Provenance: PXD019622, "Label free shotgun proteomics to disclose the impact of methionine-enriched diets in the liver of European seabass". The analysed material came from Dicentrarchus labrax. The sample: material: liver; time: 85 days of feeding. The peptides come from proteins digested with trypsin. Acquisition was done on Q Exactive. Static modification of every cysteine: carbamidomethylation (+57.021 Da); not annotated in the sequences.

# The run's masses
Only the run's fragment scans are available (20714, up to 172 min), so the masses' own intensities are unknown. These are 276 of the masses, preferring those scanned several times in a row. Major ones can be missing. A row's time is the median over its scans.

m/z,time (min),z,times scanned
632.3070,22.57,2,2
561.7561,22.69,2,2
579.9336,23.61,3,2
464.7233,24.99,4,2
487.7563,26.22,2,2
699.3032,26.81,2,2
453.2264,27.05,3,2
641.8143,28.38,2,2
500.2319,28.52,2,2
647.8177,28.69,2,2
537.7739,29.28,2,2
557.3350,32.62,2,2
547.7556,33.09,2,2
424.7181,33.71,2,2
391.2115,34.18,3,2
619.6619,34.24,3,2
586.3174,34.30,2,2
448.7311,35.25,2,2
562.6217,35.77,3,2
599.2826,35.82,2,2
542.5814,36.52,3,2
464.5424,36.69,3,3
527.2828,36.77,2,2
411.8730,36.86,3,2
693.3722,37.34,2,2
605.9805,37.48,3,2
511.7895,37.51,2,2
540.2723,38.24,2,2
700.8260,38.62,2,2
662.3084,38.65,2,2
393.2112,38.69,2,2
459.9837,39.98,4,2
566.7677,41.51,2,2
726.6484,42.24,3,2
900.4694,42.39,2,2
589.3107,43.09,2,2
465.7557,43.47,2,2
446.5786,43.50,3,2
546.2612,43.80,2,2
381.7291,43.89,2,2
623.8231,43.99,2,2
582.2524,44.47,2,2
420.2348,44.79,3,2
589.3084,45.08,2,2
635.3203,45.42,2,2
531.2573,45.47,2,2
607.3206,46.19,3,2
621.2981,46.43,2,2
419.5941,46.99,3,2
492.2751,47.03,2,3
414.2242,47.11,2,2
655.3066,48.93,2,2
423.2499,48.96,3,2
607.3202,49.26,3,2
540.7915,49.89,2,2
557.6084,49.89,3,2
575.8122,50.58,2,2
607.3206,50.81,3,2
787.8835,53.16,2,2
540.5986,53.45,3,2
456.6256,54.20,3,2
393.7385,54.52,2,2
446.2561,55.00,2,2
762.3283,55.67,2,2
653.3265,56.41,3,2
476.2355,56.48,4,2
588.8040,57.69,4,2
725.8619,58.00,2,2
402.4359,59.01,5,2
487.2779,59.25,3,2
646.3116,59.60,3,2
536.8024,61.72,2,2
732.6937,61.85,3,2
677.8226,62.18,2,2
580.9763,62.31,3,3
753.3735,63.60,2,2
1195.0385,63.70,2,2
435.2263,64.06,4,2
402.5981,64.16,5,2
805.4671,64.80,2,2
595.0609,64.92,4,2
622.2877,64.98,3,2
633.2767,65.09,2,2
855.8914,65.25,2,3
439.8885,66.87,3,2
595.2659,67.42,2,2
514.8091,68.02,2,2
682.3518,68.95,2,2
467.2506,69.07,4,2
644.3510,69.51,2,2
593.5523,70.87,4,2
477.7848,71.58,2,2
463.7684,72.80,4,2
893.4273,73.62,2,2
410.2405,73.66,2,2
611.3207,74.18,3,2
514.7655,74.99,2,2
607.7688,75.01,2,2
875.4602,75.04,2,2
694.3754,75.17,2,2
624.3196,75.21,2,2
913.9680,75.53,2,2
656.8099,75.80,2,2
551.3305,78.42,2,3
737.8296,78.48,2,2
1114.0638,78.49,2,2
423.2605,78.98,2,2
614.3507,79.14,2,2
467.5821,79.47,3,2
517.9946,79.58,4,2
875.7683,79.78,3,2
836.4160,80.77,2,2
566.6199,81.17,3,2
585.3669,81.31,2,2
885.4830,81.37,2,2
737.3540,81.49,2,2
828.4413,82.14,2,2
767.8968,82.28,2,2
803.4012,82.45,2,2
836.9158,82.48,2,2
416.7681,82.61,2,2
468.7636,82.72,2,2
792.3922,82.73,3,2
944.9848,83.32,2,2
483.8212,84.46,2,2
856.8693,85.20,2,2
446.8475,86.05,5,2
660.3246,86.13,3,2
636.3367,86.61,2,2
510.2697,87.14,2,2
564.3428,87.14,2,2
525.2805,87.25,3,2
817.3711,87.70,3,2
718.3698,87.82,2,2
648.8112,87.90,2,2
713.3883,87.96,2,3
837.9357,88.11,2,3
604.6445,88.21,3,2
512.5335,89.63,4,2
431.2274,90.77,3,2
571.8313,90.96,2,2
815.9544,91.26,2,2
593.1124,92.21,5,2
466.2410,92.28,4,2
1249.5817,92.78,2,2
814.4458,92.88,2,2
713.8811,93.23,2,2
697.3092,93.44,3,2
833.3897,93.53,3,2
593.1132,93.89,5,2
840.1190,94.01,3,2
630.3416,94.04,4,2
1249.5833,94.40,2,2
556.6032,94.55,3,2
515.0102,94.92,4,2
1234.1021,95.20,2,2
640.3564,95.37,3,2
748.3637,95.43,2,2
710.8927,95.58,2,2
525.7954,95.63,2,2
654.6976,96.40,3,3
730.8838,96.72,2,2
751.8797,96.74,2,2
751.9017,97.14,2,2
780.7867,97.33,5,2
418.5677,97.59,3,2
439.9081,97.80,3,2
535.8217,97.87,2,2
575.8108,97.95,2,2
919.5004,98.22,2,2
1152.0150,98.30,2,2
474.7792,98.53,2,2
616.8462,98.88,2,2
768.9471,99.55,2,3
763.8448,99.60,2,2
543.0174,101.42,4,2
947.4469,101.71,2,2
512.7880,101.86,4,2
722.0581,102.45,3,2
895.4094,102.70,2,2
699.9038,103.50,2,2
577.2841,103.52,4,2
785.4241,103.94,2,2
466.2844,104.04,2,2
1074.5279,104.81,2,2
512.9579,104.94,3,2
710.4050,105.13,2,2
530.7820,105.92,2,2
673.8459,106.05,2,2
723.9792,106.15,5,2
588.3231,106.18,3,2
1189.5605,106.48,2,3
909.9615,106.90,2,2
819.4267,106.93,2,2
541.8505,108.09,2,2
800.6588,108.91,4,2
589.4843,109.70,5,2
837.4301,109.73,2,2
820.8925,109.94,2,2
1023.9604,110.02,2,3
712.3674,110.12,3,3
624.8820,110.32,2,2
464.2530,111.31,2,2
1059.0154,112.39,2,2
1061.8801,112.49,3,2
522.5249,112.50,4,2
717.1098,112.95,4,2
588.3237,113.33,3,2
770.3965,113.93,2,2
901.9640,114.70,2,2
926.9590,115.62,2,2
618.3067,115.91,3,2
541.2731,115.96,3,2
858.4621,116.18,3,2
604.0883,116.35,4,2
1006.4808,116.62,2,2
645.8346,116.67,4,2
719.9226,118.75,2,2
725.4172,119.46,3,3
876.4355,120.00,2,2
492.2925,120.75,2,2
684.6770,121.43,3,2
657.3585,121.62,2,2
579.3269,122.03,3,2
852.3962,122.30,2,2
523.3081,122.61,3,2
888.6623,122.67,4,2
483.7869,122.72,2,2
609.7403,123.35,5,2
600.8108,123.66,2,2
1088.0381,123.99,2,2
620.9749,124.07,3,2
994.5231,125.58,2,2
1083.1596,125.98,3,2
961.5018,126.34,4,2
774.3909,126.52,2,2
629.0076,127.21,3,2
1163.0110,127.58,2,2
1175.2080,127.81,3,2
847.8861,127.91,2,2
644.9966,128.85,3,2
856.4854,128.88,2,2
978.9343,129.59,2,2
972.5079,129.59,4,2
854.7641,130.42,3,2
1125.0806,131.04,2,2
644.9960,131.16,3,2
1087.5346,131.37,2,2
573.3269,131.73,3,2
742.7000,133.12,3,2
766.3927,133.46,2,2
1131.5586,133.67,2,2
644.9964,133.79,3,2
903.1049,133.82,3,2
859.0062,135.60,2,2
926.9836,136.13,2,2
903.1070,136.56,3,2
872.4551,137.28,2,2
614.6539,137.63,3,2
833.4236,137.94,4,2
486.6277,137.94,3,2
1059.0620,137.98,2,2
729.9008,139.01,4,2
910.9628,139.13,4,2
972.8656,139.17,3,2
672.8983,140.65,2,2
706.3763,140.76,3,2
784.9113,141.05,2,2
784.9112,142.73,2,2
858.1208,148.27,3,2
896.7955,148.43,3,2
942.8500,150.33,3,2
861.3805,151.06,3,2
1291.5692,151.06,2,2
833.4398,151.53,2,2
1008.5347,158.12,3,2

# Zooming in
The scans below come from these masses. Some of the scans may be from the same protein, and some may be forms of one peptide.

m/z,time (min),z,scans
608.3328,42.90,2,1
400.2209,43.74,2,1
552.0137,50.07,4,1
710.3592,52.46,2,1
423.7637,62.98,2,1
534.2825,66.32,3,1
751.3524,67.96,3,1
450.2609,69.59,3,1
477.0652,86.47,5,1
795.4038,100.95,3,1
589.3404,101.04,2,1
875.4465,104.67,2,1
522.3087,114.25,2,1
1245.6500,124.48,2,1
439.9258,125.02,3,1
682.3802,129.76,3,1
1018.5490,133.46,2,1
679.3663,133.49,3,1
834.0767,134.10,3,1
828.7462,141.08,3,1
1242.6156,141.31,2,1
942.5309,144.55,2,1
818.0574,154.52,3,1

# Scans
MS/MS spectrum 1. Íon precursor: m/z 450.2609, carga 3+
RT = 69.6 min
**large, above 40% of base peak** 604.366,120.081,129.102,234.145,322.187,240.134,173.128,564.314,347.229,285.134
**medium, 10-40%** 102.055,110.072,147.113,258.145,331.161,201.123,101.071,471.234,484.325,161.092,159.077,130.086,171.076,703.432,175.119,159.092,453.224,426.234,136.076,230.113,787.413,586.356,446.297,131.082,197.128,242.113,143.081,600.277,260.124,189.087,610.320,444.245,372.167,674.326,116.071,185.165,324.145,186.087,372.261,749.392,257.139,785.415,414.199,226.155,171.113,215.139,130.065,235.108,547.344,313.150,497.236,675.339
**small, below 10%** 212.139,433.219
Best hit: TSAALTTVGTVISK 99%
Peaks accounted for: 129.10 is y1-H2O, 130.09 is y1-NH3, 147.11 is y1, 161.09 is a2, 171.08 is b2-H2O, 189.09 is b2, 215.14 is y4-NH3++, 230.11 is int. SAA, 234.15 is y2, 240.13 is int. TVG-H2O, 242.11 is b3-H2O, 258.15 is int. TVG, 260.12 is b3, 313.15 is b4-H2O, 331.16 is b4, 347.23 is y3, 426.23 is b5-H2O, 444.25 is b5, 446.30 is y4, 547.34 is y5, 586.36 is y6-H2O, 604.37 is y6, 703.43 is y7

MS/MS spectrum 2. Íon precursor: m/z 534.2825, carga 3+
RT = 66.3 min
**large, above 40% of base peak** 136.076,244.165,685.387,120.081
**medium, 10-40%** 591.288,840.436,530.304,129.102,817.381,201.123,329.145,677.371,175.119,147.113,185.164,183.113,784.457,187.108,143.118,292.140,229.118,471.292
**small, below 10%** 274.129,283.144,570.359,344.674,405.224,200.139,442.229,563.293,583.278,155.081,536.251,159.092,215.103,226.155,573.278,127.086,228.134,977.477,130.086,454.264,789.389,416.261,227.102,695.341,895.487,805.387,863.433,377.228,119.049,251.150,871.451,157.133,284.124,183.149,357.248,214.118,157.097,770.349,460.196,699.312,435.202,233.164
Best hit: GPHIEGPEVDVNLPK 99%
Peaks accounted for: 127.09 is a2, 129.10 is y1-H2O, 130.09 is y1-NH3, 147.11 is y1, 155.08 is b2, 226.16 is y2-H2O, 244.17 is y2, 274.13 is b3-H2O, 284.12 is int. EGP, 292.14 is b3, 329.15 is int. DVN, 344.67 is b7++, 357.25 is y3, 377.23 is a4, 405.22 is b4, 442.23 is int. DVNL, 454.26 is y4-NH3, 471.29 is y4, 563.29 is a6, 570.36 is y5, 573.28 is b6-H2O, 591.29 is b6, 685.39 is y6, 784.46 is y7, 789.39 is a8, 817.38 is b8, 895.49 is y8-H2O

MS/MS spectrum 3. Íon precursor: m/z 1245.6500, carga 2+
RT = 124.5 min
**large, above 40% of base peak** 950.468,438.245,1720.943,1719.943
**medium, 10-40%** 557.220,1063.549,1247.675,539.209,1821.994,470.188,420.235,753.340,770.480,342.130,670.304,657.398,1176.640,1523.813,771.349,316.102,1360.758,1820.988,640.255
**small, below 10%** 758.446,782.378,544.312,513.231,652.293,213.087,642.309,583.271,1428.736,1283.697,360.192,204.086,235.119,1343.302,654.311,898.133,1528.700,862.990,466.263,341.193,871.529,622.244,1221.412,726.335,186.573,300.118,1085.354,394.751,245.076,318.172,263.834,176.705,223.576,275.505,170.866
Best hit: SPDEGAITPVYLALLPAGATDPHGK 99%
Peaks accounted for: 213.09 is int. PD, 235.12 is int. PH, 245.08 is int. DE, 300.12 is b3, 341.19 is y3, 342.13 is int. PDE, 360.19 is int. PVY, 420.24 is y4-H2O, 438.25 is y4, 470.19 is int. PDEGA, 513.23 is int. PAGATD, 539.21 is b6-H2O, 544.31 is int. PVYLA, 557.22 is b6, 583.27 is int. PDEGAI, 642.31 is a7, 652.29 is b7-H2O, 657.40 is int. PVYLAL, 670.30 is b7, 753.34 is b8-H2O, 771.35 is b8, 782.38 is y8, 950.47 is y10, 1063.55 is y11, 1176.64 is y12, 1247.68 is y13, 1360.76 is y14, 1523.81 is y15, 1719.94 is y17, 1720.94 is y17 isotope, 1820.99 is y18, 1821.99 is y18 isotope

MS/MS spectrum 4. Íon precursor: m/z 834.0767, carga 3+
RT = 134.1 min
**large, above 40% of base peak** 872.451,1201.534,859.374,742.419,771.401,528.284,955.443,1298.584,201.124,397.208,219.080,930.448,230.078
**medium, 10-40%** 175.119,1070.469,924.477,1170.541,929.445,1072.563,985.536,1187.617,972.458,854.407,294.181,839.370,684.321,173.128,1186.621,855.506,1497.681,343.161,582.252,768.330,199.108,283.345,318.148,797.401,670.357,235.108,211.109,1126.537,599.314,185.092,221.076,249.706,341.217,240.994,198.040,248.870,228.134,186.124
Best hit: AM[Oxidation]FHQLDINDLNSITTAAAYFK 99%
Peaks accounted for: 219.08 is b2, 294.18 is y2, 343.16 is int. DIN, 528.28 is y4, 599.31 is y5, 670.36 is y6, 771.40 is y7, 859.37 is b7, 872.45 is y8, 955.44 is b8-NH3, 972.46 is b8, 985.54 is y9, 1072.56 is y10, 1186.62 is y11, 1187.62 is y11 isotope, 1201.53 is b10, 1497.68 is b13-H2O

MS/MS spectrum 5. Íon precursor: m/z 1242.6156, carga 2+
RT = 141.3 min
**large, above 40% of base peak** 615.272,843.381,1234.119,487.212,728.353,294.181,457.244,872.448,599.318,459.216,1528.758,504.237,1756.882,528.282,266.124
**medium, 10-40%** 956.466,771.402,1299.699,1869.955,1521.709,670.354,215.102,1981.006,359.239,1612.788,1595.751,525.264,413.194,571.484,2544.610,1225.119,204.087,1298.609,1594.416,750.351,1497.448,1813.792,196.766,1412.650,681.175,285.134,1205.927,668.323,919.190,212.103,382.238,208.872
Relative to scan 4, this peptide measures about 15.99 Da lighter. The peaks in common include scan 4's y2, y4, y5, y6, y7 and y8. Moved by the same mass: scan 4's b7 to 843.38, b8 to 956.47.
Best hit: AMFHQLDINDLNSITTAAAYFK 99%
Peaks accounted for: 266.12 is int. HQ, 285.13 is int. FH, 294.18 is y2, 413.19 is int. FHQ, 457.24 is y3, 459.22 is a4, 487.21 is b4, 528.28 is y4, 599.32 is y5, 615.27 is b5, 670.35 is y6, 728.35 is b6, 750.35 is b13++, 771.40 is y7, 843.38 is b7, 872.45 is y8, 956.47 is b8, 1298.61 is b11, 1299.70 is y12, 1412.65 is b12, 1528.76 is y14, 1595.75 is b14-NH3, 1612.79 is b14, 1756.88 is y16, 1869.96 is y17, 1981.01 is y18-NH3

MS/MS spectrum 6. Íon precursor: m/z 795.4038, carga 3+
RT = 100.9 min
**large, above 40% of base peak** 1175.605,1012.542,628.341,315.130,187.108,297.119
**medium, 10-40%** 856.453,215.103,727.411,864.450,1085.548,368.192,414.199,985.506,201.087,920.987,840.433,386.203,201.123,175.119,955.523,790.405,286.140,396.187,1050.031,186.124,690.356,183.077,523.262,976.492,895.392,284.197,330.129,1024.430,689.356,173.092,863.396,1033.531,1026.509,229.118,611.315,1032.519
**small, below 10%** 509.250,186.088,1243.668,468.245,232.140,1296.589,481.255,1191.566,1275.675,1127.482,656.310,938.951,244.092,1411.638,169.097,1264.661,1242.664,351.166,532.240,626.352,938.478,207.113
Best hit: DVAEEIGSYRPVIDALHEQSR 90%
Peaks accounted for: 175.12 is y1, 187.11 is a2, 215.10 is b2, 286.14 is b3, 330.13 is int. AEE, 656.31 is y5, 840.43 is y7, 864.45 is y15++, 920.99 is y16++, 985.51 is y17++, 1050.03 is y18++, 1085.55 is y19++, 1264.66 is y11

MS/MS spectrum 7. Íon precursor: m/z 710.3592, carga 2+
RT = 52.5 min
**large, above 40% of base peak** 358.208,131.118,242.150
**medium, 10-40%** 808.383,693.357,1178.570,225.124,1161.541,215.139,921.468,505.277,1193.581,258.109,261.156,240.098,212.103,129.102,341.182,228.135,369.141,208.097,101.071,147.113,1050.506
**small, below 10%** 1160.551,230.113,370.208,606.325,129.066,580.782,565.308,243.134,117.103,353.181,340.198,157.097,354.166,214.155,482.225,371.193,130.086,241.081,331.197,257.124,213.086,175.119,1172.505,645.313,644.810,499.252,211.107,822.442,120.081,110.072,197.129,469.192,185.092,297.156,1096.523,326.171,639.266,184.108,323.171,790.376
Best hit: LQQEIDSTFPNK 99%
Peaks accounted for: 101.07 is imm Q, 120.08 is imm F, 129.10 is y1-H2O, 130.09 is y1-NH3, 147.11 is y1, 184.11 is int. PN-CO, 212.10 is int. PN, 214.16 is a2, 215.14 is int. EI-CO, 225.12 is b2-NH3, 230.11 is int. QE-CO, 240.10 is int. QE-H2O, 242.15 is b2, 243.13 is int. EI, 257.12 is int. QQ, 258.11 is int. QE, 261.16 is y2, 340.20 is y3-H2O, 341.18 is y3-NH3, 353.18 is b3-NH3, 358.21 is y3, 370.21 is b3, 371.19 is int. QEI, 482.23 is b4-NH3, 499.25 is b4, 505.28 is y4, 580.78 is y10-H2O++, 606.33 is y5, 644.81 is y11-H2O++, 645.31 is y11-H2O++ isotope, 693.36 is y6, 790.38 is y7-H2O, 808.38 is y7, 921.47 is y8, 1050.51 is y9, 1160.55 is y10-H2O, 1161.54 is y10-NH3, 1178.57 is y10

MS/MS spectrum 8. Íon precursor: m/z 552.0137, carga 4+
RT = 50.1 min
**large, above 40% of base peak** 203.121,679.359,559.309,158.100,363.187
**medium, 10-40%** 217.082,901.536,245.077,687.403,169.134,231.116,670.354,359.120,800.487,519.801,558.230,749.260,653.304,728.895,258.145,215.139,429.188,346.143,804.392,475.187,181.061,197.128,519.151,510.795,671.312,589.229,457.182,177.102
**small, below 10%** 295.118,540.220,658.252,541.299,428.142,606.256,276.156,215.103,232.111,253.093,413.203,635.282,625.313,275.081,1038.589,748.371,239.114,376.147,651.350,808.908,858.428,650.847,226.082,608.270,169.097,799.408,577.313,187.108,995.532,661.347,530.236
Best hit: MVDENCVGFDHTIKPVSEK 99%
Peaks accounted for: 169.10 is int. VS-H2O, 169.13 is int. PV-CO, 187.11 is int. VS, 197.13 is int. PV, 203.12 is a2, 215.10 is int. VD, 215.14 is int. TI, 217.08 is int. SE, 231.12 is b2, 239.11 is int. HT, 245.08 is int. DE, 253.09 is int. DH, 258.15 is y2-H2O, 275.08 is int. NC, 276.16 is y2, 346.14 is b3, 359.12 is int. DEN, 363.19 is y3, 413.20 is int. PVSE, 457.18 is int. GFDH, 475.19 is b4, 510.80 is y9-H2O++, 519.15 is int. DENC, 519.80 is y9++, 541.30 is y5-H2O, 559.31 is y5, 577.31 is y10++, 589.23 is b5, 650.85 is y11++, 651.35 is y11++ isotope, 670.35 is y12-H2O++, 679.36 is y12++, 687.40 is y6, 728.90 is y13++, 749.26 is b6, 800.49 is y7, 808.91 is y14++, 901.54 is y8, 1038.59 is y9

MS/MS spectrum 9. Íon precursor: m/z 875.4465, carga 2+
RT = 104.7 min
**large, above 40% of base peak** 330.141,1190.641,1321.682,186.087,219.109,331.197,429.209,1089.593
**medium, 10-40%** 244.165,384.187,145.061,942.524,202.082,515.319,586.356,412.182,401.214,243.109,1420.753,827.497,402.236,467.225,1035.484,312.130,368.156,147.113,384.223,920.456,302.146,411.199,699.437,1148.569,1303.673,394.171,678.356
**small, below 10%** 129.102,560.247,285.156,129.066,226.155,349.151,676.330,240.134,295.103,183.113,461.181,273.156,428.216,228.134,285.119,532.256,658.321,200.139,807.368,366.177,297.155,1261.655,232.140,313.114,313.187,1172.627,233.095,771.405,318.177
Best hit: SGGQVMTFDQLALASPK 99%
Peaks accounted for: 129.10 is y1-H2O, 145.06 is b2, 147.11 is y1, 186.09 is int. GQ, 200.14 is int. QV-CO, 202.08 is b3, 226.16 is y2-H2O, 228.13 is int. QV, 233.10 is int. MT, 243.11 is int. GGQ, 244.17 is y2, 285.16 is int. GQV, 302.15 is a4, 312.13 is b4-H2O, 313.11 is b4-NH3, 313.19 is y3-H2O, 330.14 is b4, 331.20 is y3, 384.22 is y4-H2O, 401.21 is a5, 402.24 is y4, 411.20 is b5-H2O, 412.18 is b5-NH3, 428.22 is int. DQLA, 429.21 is b5, 515.32 is y5, 532.26 is a6, 560.25 is b6, 586.36 is y6, 699.44 is y7, 827.50 is y8, 942.52 is y9, 1089.59 is y10, 1172.63 is y11-H2O, 1190.64 is y11, 1303.67 is y12-H2O, 1321.68 is y12, 1420.75 is y13

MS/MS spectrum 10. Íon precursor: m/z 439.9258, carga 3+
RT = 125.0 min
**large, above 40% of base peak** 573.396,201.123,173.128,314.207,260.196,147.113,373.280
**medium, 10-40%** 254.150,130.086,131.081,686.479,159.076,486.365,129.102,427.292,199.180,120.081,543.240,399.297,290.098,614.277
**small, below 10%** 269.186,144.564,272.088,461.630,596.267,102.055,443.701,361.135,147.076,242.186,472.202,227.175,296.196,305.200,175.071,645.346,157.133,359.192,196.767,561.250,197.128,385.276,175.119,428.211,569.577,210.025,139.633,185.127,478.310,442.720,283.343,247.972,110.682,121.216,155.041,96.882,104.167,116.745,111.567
Best hit: ASLSSDALSLLIK 99%
Peaks accounted for: 129.10 is y1-H2O, 130.09 is y1-NH3, 131.08 is a2, 147.08 is int. SS-CO, 147.11 is y1, 157.13 is int. AL-CO, 159.08 is b2, 173.13 is int. SL-CO, 175.07 is int. SS, 185.13 is int. AL, 199.18 is int. LL-CO, 201.12 is int. SL, 227.18 is int. LL, 242.19 is y2-H2O, 254.15 is b3-H2O, 260.20 is y2, 272.09 is int. SSD-H2O, 290.10 is int. SSD, 296.20 is int. LSL-H2O, 314.21 is int. LSL, 359.19 is b4, 361.14 is int. SSDA, 373.28 is y3, 427.29 is int. LSLL, 428.21 is b5-H2O, 486.37 is y4, 543.24 is b6-H2O, 561.25 is b6, 573.40 is y5, 614.28 is b7-H2O, 686.48 is y6

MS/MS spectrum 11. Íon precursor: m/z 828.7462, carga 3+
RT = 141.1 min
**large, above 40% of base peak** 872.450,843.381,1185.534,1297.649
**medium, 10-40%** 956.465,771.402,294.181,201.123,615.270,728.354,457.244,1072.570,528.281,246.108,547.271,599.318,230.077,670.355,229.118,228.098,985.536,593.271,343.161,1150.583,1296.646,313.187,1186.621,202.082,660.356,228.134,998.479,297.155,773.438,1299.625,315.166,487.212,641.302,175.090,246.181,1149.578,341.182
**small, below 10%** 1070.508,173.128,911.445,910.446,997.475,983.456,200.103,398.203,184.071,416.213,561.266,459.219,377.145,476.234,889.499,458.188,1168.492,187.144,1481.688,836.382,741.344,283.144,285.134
The same neutral mass as scan 5, in a different charge state and at about the same time. Shared peaks include scan 5's b8, y2, y3, y4, y5, y6, y7 and y8.
Best hit: AMFHQLDINDLNSITTAAAYFK 99%
Peaks accounted for: 173.13 is int. SI-CO, 175.09 is a2, 184.07 is int. NS-H2O, 201.12 is int. SI, 202.08 is int. NS, 228.13 is int. IN, 229.12 is int. LD, 230.08 is int. ND, 285.13 is int. FH, 294.18 is y2, 297.16 is int. LNS-H2O, 315.17 is int. LNS, 343.16 is int. DIN, 416.21 is int. NSIT, 457.24 is y3, 458.19 is int. DIND, 459.22 is a4, 487.21 is b4, 528.28 is y4, 593.27 is b10++, 599.32 is y5, 615.27 is b5, 641.30 is b11-NH3++, 670.36 is y6, 728.35 is b6, 741.34 is b13-H2O++, 771.40 is y7, 843.38 is b7, 872.45 is y8, 956.47 is b8, 985.54 is y9, 1070.51 is b9, 1072.57 is y10, 1185.53 is b10, 1481.69 is b13-H2O

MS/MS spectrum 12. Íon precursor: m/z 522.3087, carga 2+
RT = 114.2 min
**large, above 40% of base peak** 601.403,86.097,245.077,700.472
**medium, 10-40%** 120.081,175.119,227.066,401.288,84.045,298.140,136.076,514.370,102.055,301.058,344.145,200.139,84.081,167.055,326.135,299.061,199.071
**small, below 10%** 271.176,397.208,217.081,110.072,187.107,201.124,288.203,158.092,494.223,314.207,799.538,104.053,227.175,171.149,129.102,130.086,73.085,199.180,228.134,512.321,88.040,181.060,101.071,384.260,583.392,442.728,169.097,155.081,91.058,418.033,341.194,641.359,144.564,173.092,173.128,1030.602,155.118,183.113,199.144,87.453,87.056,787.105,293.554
Best hit: EDVVSLLIR 99%
Peaks accounted for: 84.05 is imm E-H2O, 86.10 is imm L/I, 88.04 is imm D, 102.06 is a1, 158.09 is y1-NH3, 169.10 is int. VS-H2O, 171.15 is int. VV-CO, 173.13 is int. SL-CO, 175.12 is y1, 183.11 is int. SL-H2O, 187.11 is int. VS, 199.14 is int. VV, 199.18 is int. LL-CO, 201.12 is int. SL, 217.08 is a2, 227.07 is b2-H2O, 227.18 is int. LL, 245.08 is b2, 271.18 is y2-NH3, 288.20 is y2, 314.21 is int. SLL, 326.14 is b3-H2O, 344.15 is b3, 384.26 is y3-NH3, 401.29 is y3, 514.37 is y4, 583.39 is y5-H2O, 601.40 is y5, 700.47 is y6, 799.54 is y7

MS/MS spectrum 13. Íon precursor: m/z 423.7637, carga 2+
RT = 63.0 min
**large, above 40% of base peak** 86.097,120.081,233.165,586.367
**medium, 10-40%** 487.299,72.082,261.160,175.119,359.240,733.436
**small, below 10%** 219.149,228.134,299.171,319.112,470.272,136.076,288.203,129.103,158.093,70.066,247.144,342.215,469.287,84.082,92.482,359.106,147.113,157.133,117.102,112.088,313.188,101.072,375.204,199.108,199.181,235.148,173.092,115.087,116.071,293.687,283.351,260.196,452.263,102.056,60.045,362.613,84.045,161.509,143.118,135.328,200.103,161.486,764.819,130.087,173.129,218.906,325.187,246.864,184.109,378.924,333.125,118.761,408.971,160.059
Best hit: LFVQALR 99%
Peaks accounted for: 72.08 is imm V, 84.05 is imm Q-NH3, 86.10 is imm L/I, 101.07 is imm Q, 112.09 is imm R-NH3, 120.08 is imm F, 158.09 is y1-NH3, 175.12 is y1, 200.10 is int. QA, 219.15 is int. FV-CO, 228.13 is int. VQ, 233.17 is a2, 247.14 is int. FV, 261.16 is b2, 288.20 is y2, 293.69 is y5++, 299.17 is int. VQA, 313.19 is int. QAL, 342.22 is b3-H2O, 359.24 is y3, 375.20 is int. FVQ, 469.29 is y4-H2O, 470.27 is b4-H2O, 487.30 is y4, 586.37 is y5, 733.44 is y6

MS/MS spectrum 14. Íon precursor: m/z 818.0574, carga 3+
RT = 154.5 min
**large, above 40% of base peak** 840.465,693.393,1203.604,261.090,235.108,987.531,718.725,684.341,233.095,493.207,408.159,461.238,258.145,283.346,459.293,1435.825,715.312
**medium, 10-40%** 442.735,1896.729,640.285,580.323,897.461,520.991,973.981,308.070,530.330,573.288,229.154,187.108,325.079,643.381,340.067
Best hit: MEFSFFPTYVTDFFYAALQK 90%
Peaks accounted for: 233.10 is a2, 235.11 is int. FS, 258.15 is y2-NH3, 261.09 is b2, 408.16 is b3, 459.29 is y4, 461.24 is int. PTYV, 530.33 is y5, 693.39 is y6, 840.47 is y7, 987.53 is y8, 1203.60 is y10

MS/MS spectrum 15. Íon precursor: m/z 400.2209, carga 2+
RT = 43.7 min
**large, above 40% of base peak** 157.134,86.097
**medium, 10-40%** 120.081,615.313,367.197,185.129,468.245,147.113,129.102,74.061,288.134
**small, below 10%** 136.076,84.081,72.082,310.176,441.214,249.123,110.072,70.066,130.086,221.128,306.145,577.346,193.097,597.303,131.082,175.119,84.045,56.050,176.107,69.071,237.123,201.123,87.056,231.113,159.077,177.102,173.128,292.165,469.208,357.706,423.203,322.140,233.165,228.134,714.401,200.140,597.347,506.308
Best hit: AIFTGYK 99%
Peaks accounted for: 74.06 is imm T, 84.08 is imm K-NH3, 86.10 is imm L/I, 120.08 is imm F, 129.10 is y1-H2O, 130.09 is y1-NH3, 131.08 is int. TG-CO, 136.08 is imm Y, 147.11 is y1, 157.13 is a2, 159.08 is int. TG, 185.13 is b2, 221.13 is int. FT-CO, 231.11 is int. FT-H2O, 249.12 is int. FT, 288.13 is int. FTG-H2O, 292.17 is y2-H2O, 306.15 is int. FTG, 310.18 is y2, 322.14 is int. TGY, 367.20 is y3, 468.25 is y4, 469.21 is int. FTGY, 597.30 is y5-H2O, 615.31 is y5

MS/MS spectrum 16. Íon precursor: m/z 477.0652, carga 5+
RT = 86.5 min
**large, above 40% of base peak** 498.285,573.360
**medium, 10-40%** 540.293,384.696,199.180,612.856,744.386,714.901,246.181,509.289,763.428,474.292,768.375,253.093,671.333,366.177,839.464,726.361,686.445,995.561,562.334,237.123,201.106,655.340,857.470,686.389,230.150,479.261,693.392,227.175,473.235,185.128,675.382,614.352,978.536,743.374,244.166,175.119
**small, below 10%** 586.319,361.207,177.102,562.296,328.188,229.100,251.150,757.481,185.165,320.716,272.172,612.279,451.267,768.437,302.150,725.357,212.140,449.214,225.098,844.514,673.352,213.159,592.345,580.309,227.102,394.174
Best hit: LLDHLTYPGFTKPEEVLRPR 99%
Peaks accounted for: 175.12 is y1, 199.18 is a2, 227.18 is b2, 272.17 is y2, 302.15 is int. PGF, 320.72 is y5++, 366.18 is int. LDH, 451.27 is a4, 479.26 is b4, 498.29 is y8++, 509.29 is y13+++, 562.33 is y9++, 592.35 is b5, 612.86 is y10++, 675.38 is b6-H2O, 686.39 is y11++, 693.39 is b6, 714.90 is y12++, 763.43 is y13++, 978.54 is y8-NH3, 995.56 is y8

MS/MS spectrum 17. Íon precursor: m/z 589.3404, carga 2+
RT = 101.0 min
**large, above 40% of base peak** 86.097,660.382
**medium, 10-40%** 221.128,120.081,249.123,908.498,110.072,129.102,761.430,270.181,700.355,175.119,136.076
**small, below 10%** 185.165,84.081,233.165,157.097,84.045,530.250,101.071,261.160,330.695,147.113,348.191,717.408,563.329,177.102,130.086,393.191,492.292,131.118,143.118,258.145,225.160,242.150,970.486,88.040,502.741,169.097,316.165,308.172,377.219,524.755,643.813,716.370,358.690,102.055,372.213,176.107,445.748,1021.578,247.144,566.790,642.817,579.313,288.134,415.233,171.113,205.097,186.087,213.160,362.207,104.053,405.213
Best hit: GVIFTPAFVAR 99%
Peaks accounted for: 86.10 is imm L/I, 120.08 is imm F, 129.10 is a2, 143.12 is int. VA-CO, 157.10 is b2, 169.10 is int. PA, 171.11 is int. VA, 175.12 is y1, 185.17 is int. VI-CO, 213.16 is int. VI, 221.13 is int. FT-CO, 233.17 is int. IF-CO, 247.14 is int. FV, 249.12 is int. FT, 261.16 is int. IF, 270.18 is b3, 316.17 is int. PAF, 330.70 is y6++, 362.21 is int. IFT, 372.21 is y7-H2O++, 415.23 is int. PAFV, 445.75 is y8-H2O++, 492.29 is y4, 563.33 is y5, 660.38 is y6, 761.43 is y7, 908.50 is y8, 1021.58 is y9

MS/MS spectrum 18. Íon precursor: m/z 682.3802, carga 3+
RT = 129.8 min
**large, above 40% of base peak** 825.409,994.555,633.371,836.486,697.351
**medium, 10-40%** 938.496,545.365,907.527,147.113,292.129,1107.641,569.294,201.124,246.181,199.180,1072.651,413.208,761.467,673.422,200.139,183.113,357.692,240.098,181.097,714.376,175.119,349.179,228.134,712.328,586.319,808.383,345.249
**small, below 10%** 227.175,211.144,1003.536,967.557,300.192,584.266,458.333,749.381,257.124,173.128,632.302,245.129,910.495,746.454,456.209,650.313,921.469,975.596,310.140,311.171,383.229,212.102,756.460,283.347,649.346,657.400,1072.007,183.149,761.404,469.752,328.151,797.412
Best hit: IPTEQQQLLSAYQSLVVK 99%
Peaks accounted for: 147.11 is y1, 173.13 is y3++, 183.11 is int. LS-H2O, 183.15 is a2, 199.18 is int. LL-CO, 201.12 is int. LS, 211.14 is b2, 227.18 is int. LL, 246.18 is y2, 257.12 is int. QQ, 292.13 is int. YQ, 300.19 is int. SLV, 310.14 is int. PTE-H2O, 328.15 is int. PTE, 345.25 is y3, 456.21 is int. PTEQ, 458.33 is y4, 545.37 is y5, 569.29 is b5, 584.27 is int. PTEQQ, 673.42 is y6, 697.35 is b6, 712.33 is int. PTEQQQ, 797.41 is a7, 808.38 is b7-NH3, 825.41 is b7, 836.49 is y7, 907.53 is y8, 910.50 is a8, 921.47 is b8-NH3, 938.50 is b8, 994.56 is y9, 1107.64 is y10

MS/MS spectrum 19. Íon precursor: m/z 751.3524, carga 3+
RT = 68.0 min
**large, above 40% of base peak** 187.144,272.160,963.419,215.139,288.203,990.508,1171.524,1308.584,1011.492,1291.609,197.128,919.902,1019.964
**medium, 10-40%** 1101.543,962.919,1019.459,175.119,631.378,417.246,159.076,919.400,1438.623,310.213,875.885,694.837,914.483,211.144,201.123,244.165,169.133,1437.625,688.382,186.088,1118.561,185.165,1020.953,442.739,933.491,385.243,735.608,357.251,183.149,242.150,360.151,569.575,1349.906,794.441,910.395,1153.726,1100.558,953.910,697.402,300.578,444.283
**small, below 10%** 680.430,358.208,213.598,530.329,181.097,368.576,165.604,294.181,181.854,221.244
Best hit: LTISSGQQEHCGCYTIELR 99%
Peaks accounted for: 175.12 is y1, 186.09 is int. GQ, 187.14 is a2, 197.13 is b2-H2O, 201.12 is int. IS, 215.14 is b2, 288.20 is y2, 310.21 is b3-H2O, 360.15 is int. SSGQ, 417.25 is y3, 530.33 is y4, 631.38 is y5, 794.44 is y6, 875.89 is y14++, 910.40 is y15-H2O++, 919.40 is y15++, 919.90 is y15++ isotope, 953.91 is y16-H2O++, 962.92 is y16++, 1011.49 is y8, 1019.46 is y17++, 1019.96 is y17++ isotope, 1171.52 is y9, 1308.58 is y10, 1437.63 is y11, 1438.62 is y11 isotope

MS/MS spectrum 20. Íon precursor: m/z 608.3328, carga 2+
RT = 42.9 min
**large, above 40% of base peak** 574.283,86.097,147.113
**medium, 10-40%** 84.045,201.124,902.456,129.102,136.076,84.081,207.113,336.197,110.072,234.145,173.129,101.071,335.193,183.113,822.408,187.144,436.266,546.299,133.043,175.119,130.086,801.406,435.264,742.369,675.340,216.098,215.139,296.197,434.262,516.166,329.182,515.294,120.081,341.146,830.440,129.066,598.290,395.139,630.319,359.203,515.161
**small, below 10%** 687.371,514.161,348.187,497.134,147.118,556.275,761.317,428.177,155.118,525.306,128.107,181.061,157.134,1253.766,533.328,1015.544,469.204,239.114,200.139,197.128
Best hit: VTITNLPENSK 99%
Peaks accounted for: 84.05 is imm E-H2O, 84.08 is imm K-NH3, 86.10 is imm L/I, 129.10 is y1-H2O, 130.09 is y1-NH3, 147.11 is y1, 173.13 is a2, 183.11 is b2-H2O, 201.12 is b2, 234.15 is y2, 296.20 is b3-H2O, 329.18 is int. ITN, 341.15 is int. PEN, 348.19 is y3, 428.18 is int. PENS, 556.28 is y5-H2O, 574.28 is y5, 687.37 is y6, 801.41 is y7, 902.46 is y8, 1015.54 is y9
Likely also present: AYCFETAAQR, 2+, precursor 608.77. Ions: 175.12 is y1, 395.14 is b3, 546.30 is y5, 675.34 is y6, 822.41 is y7

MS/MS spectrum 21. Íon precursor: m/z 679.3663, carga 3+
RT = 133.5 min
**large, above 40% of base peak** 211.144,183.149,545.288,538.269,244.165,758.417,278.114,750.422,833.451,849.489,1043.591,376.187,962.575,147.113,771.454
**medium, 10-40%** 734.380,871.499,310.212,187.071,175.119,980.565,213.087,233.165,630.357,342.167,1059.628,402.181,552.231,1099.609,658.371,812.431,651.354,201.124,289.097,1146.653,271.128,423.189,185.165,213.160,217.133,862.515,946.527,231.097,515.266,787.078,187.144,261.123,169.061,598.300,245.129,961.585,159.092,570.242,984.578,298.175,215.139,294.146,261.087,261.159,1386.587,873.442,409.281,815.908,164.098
Best hit: CQLLTLTYPLVGNYGVPK 99%
Peaks accounted for: 147.11 is y1, 244.17 is y2, 289.10 is b2, 402.18 is b3, 515.27 is b4, 598.30 is b5-H2O, 734.38 is y7, 812.43 is b7-H2O, 833.45 is y8, 946.53 is y9, 1043.59 is y10

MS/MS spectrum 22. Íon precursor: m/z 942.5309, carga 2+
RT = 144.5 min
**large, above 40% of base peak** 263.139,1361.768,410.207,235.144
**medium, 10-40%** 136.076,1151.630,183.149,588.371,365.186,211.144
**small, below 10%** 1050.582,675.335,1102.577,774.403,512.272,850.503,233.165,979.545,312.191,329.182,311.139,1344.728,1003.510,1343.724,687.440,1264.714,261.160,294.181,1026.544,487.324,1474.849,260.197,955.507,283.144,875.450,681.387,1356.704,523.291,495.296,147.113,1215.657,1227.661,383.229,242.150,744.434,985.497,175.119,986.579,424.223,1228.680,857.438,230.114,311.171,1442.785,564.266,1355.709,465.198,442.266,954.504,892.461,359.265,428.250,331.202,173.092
Best hit: VYFLPITAEYVTQVIK 99%
Peaks accounted for: 136.08 is imm Y, 147.11 is y1, 173.09 is int. TA, 183.15 is int. LP-CO, 211.14 is int. LP, 230.11 is int. TQ, 233.17 is int. FL-CO, 235.14 is a2, 260.20 is y2, 261.16 is int. FL, 263.14 is b2, 283.14 is int. YF-CO, 294.18 is int. PIT-H2O, 311.14 is int. YF, 311.17 is int. VTQ-H2O, 312.19 is int. PIT, 329.18 is int. VTQ, 359.27 is y3, 383.23 is int. PITA, 410.21 is b3, 424.22 is int. YFL, 428.25 is int. VTQV, 442.27 is int. TQVI, 465.20 is int. TAEY, 487.32 is y4, 495.30 is a4, 512.27 is int. PITAE, 523.29 is b4, 588.37 is y5, 675.34 is int. PITAEY, 681.39 is y12++, 687.44 is y6, 850.50 is y7, 979.55 is y8, 1050.58 is y9, 1151.63 is y10, 1264.71 is y11, 1344.73 is y12-NH3, 1361.77 is y12, 1474.85 is y13

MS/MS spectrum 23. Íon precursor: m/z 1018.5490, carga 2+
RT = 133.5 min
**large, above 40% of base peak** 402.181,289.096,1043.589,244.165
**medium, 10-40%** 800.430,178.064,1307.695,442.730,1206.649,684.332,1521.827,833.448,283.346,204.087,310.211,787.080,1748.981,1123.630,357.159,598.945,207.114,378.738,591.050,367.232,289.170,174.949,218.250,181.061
Same neutral mass as scan 21, in a different charge state and at about the same time. Shared peaks include scan 21's b2, b3, y2, y8 and y10.
Best hit: CQLLTLTYPLVGNYGVPK 90%
Peaks accounted for: 244.17 is y2, 289.10 is b2, 310.21 is int. PLV, 367.23 is int. PLVG, 402.18 is b3, 833.45 is y8, 1043.59 is y10, 1206.65 is y11, 1307.70 is y12, 1521.83 is y14

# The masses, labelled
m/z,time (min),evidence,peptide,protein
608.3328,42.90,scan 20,VTITNLPENSK,Glutamine--tRNA ligase (A0A8C4GPJ8)
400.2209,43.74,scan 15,AIFTGYK,Large ribosomal subunit protein eL33 (A0A8C4F476)
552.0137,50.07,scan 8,MVDENCVGFDHTIKPVSEK,cad
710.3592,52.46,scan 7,LQQEIDSTFPNK,Cytochrome P450 3A (A0EPJ8)
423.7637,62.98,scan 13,LFVQALR,cad
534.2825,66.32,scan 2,GPHIEGPEVDVNLPK,PDZ domain-containing protein (A0A8P4KK15)
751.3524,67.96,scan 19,LTISSGQQEHCGCYTIELR,"Myosin light chain kinase, smooth muscle (A0A8P4KKQ7)"
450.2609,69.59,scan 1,TSAALTTVGTVISK,tpd52l2b
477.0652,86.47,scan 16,LLDHLTYPGFTKPEEVLRPR,cad
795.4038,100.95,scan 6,DVAEEIGSYRPVIDALHEQSR,Spectrin beta chain (A0A8C4NTF0)
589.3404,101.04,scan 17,GVIFTPAFVAR,ufl1
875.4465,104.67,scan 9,SGGQVMTFDQLALASPK,rpl18
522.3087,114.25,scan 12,EDVVSLLIR,"Myosin light chain kinase, smooth muscle (A0A8P4KKQ7)"
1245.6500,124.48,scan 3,SPDEGAITPVYLALLPAGATDPHGK,cbr1
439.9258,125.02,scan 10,ASLSSDALSLLIK,LONP1
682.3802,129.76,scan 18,IPTEQQQLLSAYQSLVVK,ufl1
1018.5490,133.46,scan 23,CQLLTLTYPLVGNYGVPK,cad
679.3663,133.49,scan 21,CQLLTLTYPLVGNYGVPK,cad
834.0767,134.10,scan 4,AM[Oxidation]FHQLDINDLNSITTAAAYFK,cbr1
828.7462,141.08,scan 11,AMFHQLDINDLNSITTAAAYFK,cbr1
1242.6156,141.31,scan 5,AMFHQLDINDLNSITTAAAYFK,cbr1
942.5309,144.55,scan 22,VYFLPITAEYVTQVIK,cad
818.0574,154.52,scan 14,MEFSFFPTYVTDFFYAALQK,Cytochrome P450 3A (A0EPJ8)

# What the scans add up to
- Scans 3, 4, 5 and 11: 2 peptides of carbonyl reductase (NADPH) (cbr1, A0A1L2DSA5). These scans cover residues 55-76 and 241-265 of its 275 residues.
- Scans 7 and 14: 2 peptides of Cytochrome P450 3A (A0EPJ8). These scans cover residues 236-255 and 334-345 of its 504 residues.
- Scans 8, 13, 16, 21, 22 and 23: 5 peptides of Multifunctional protein CAD (cad, A0A8C4HKD8). These scans cover residues 56-73, 382-401, 457-472, 790-808 and 1447-1453 of its 2240 residues.
- Scans 12 and 19: 2 peptides of Myosin light chain kinase, smooth muscle (A0A8P4KKQ7). These scans cover residues 539-547 and 936-954 of its 1345 residues.
- Scans 17 and 18: 2 peptides of E3 UFM1-protein ligase 1 (ufl1, A0A8C4GM53). These scans cover residues 175-185 and 723-740 of its 797 residues.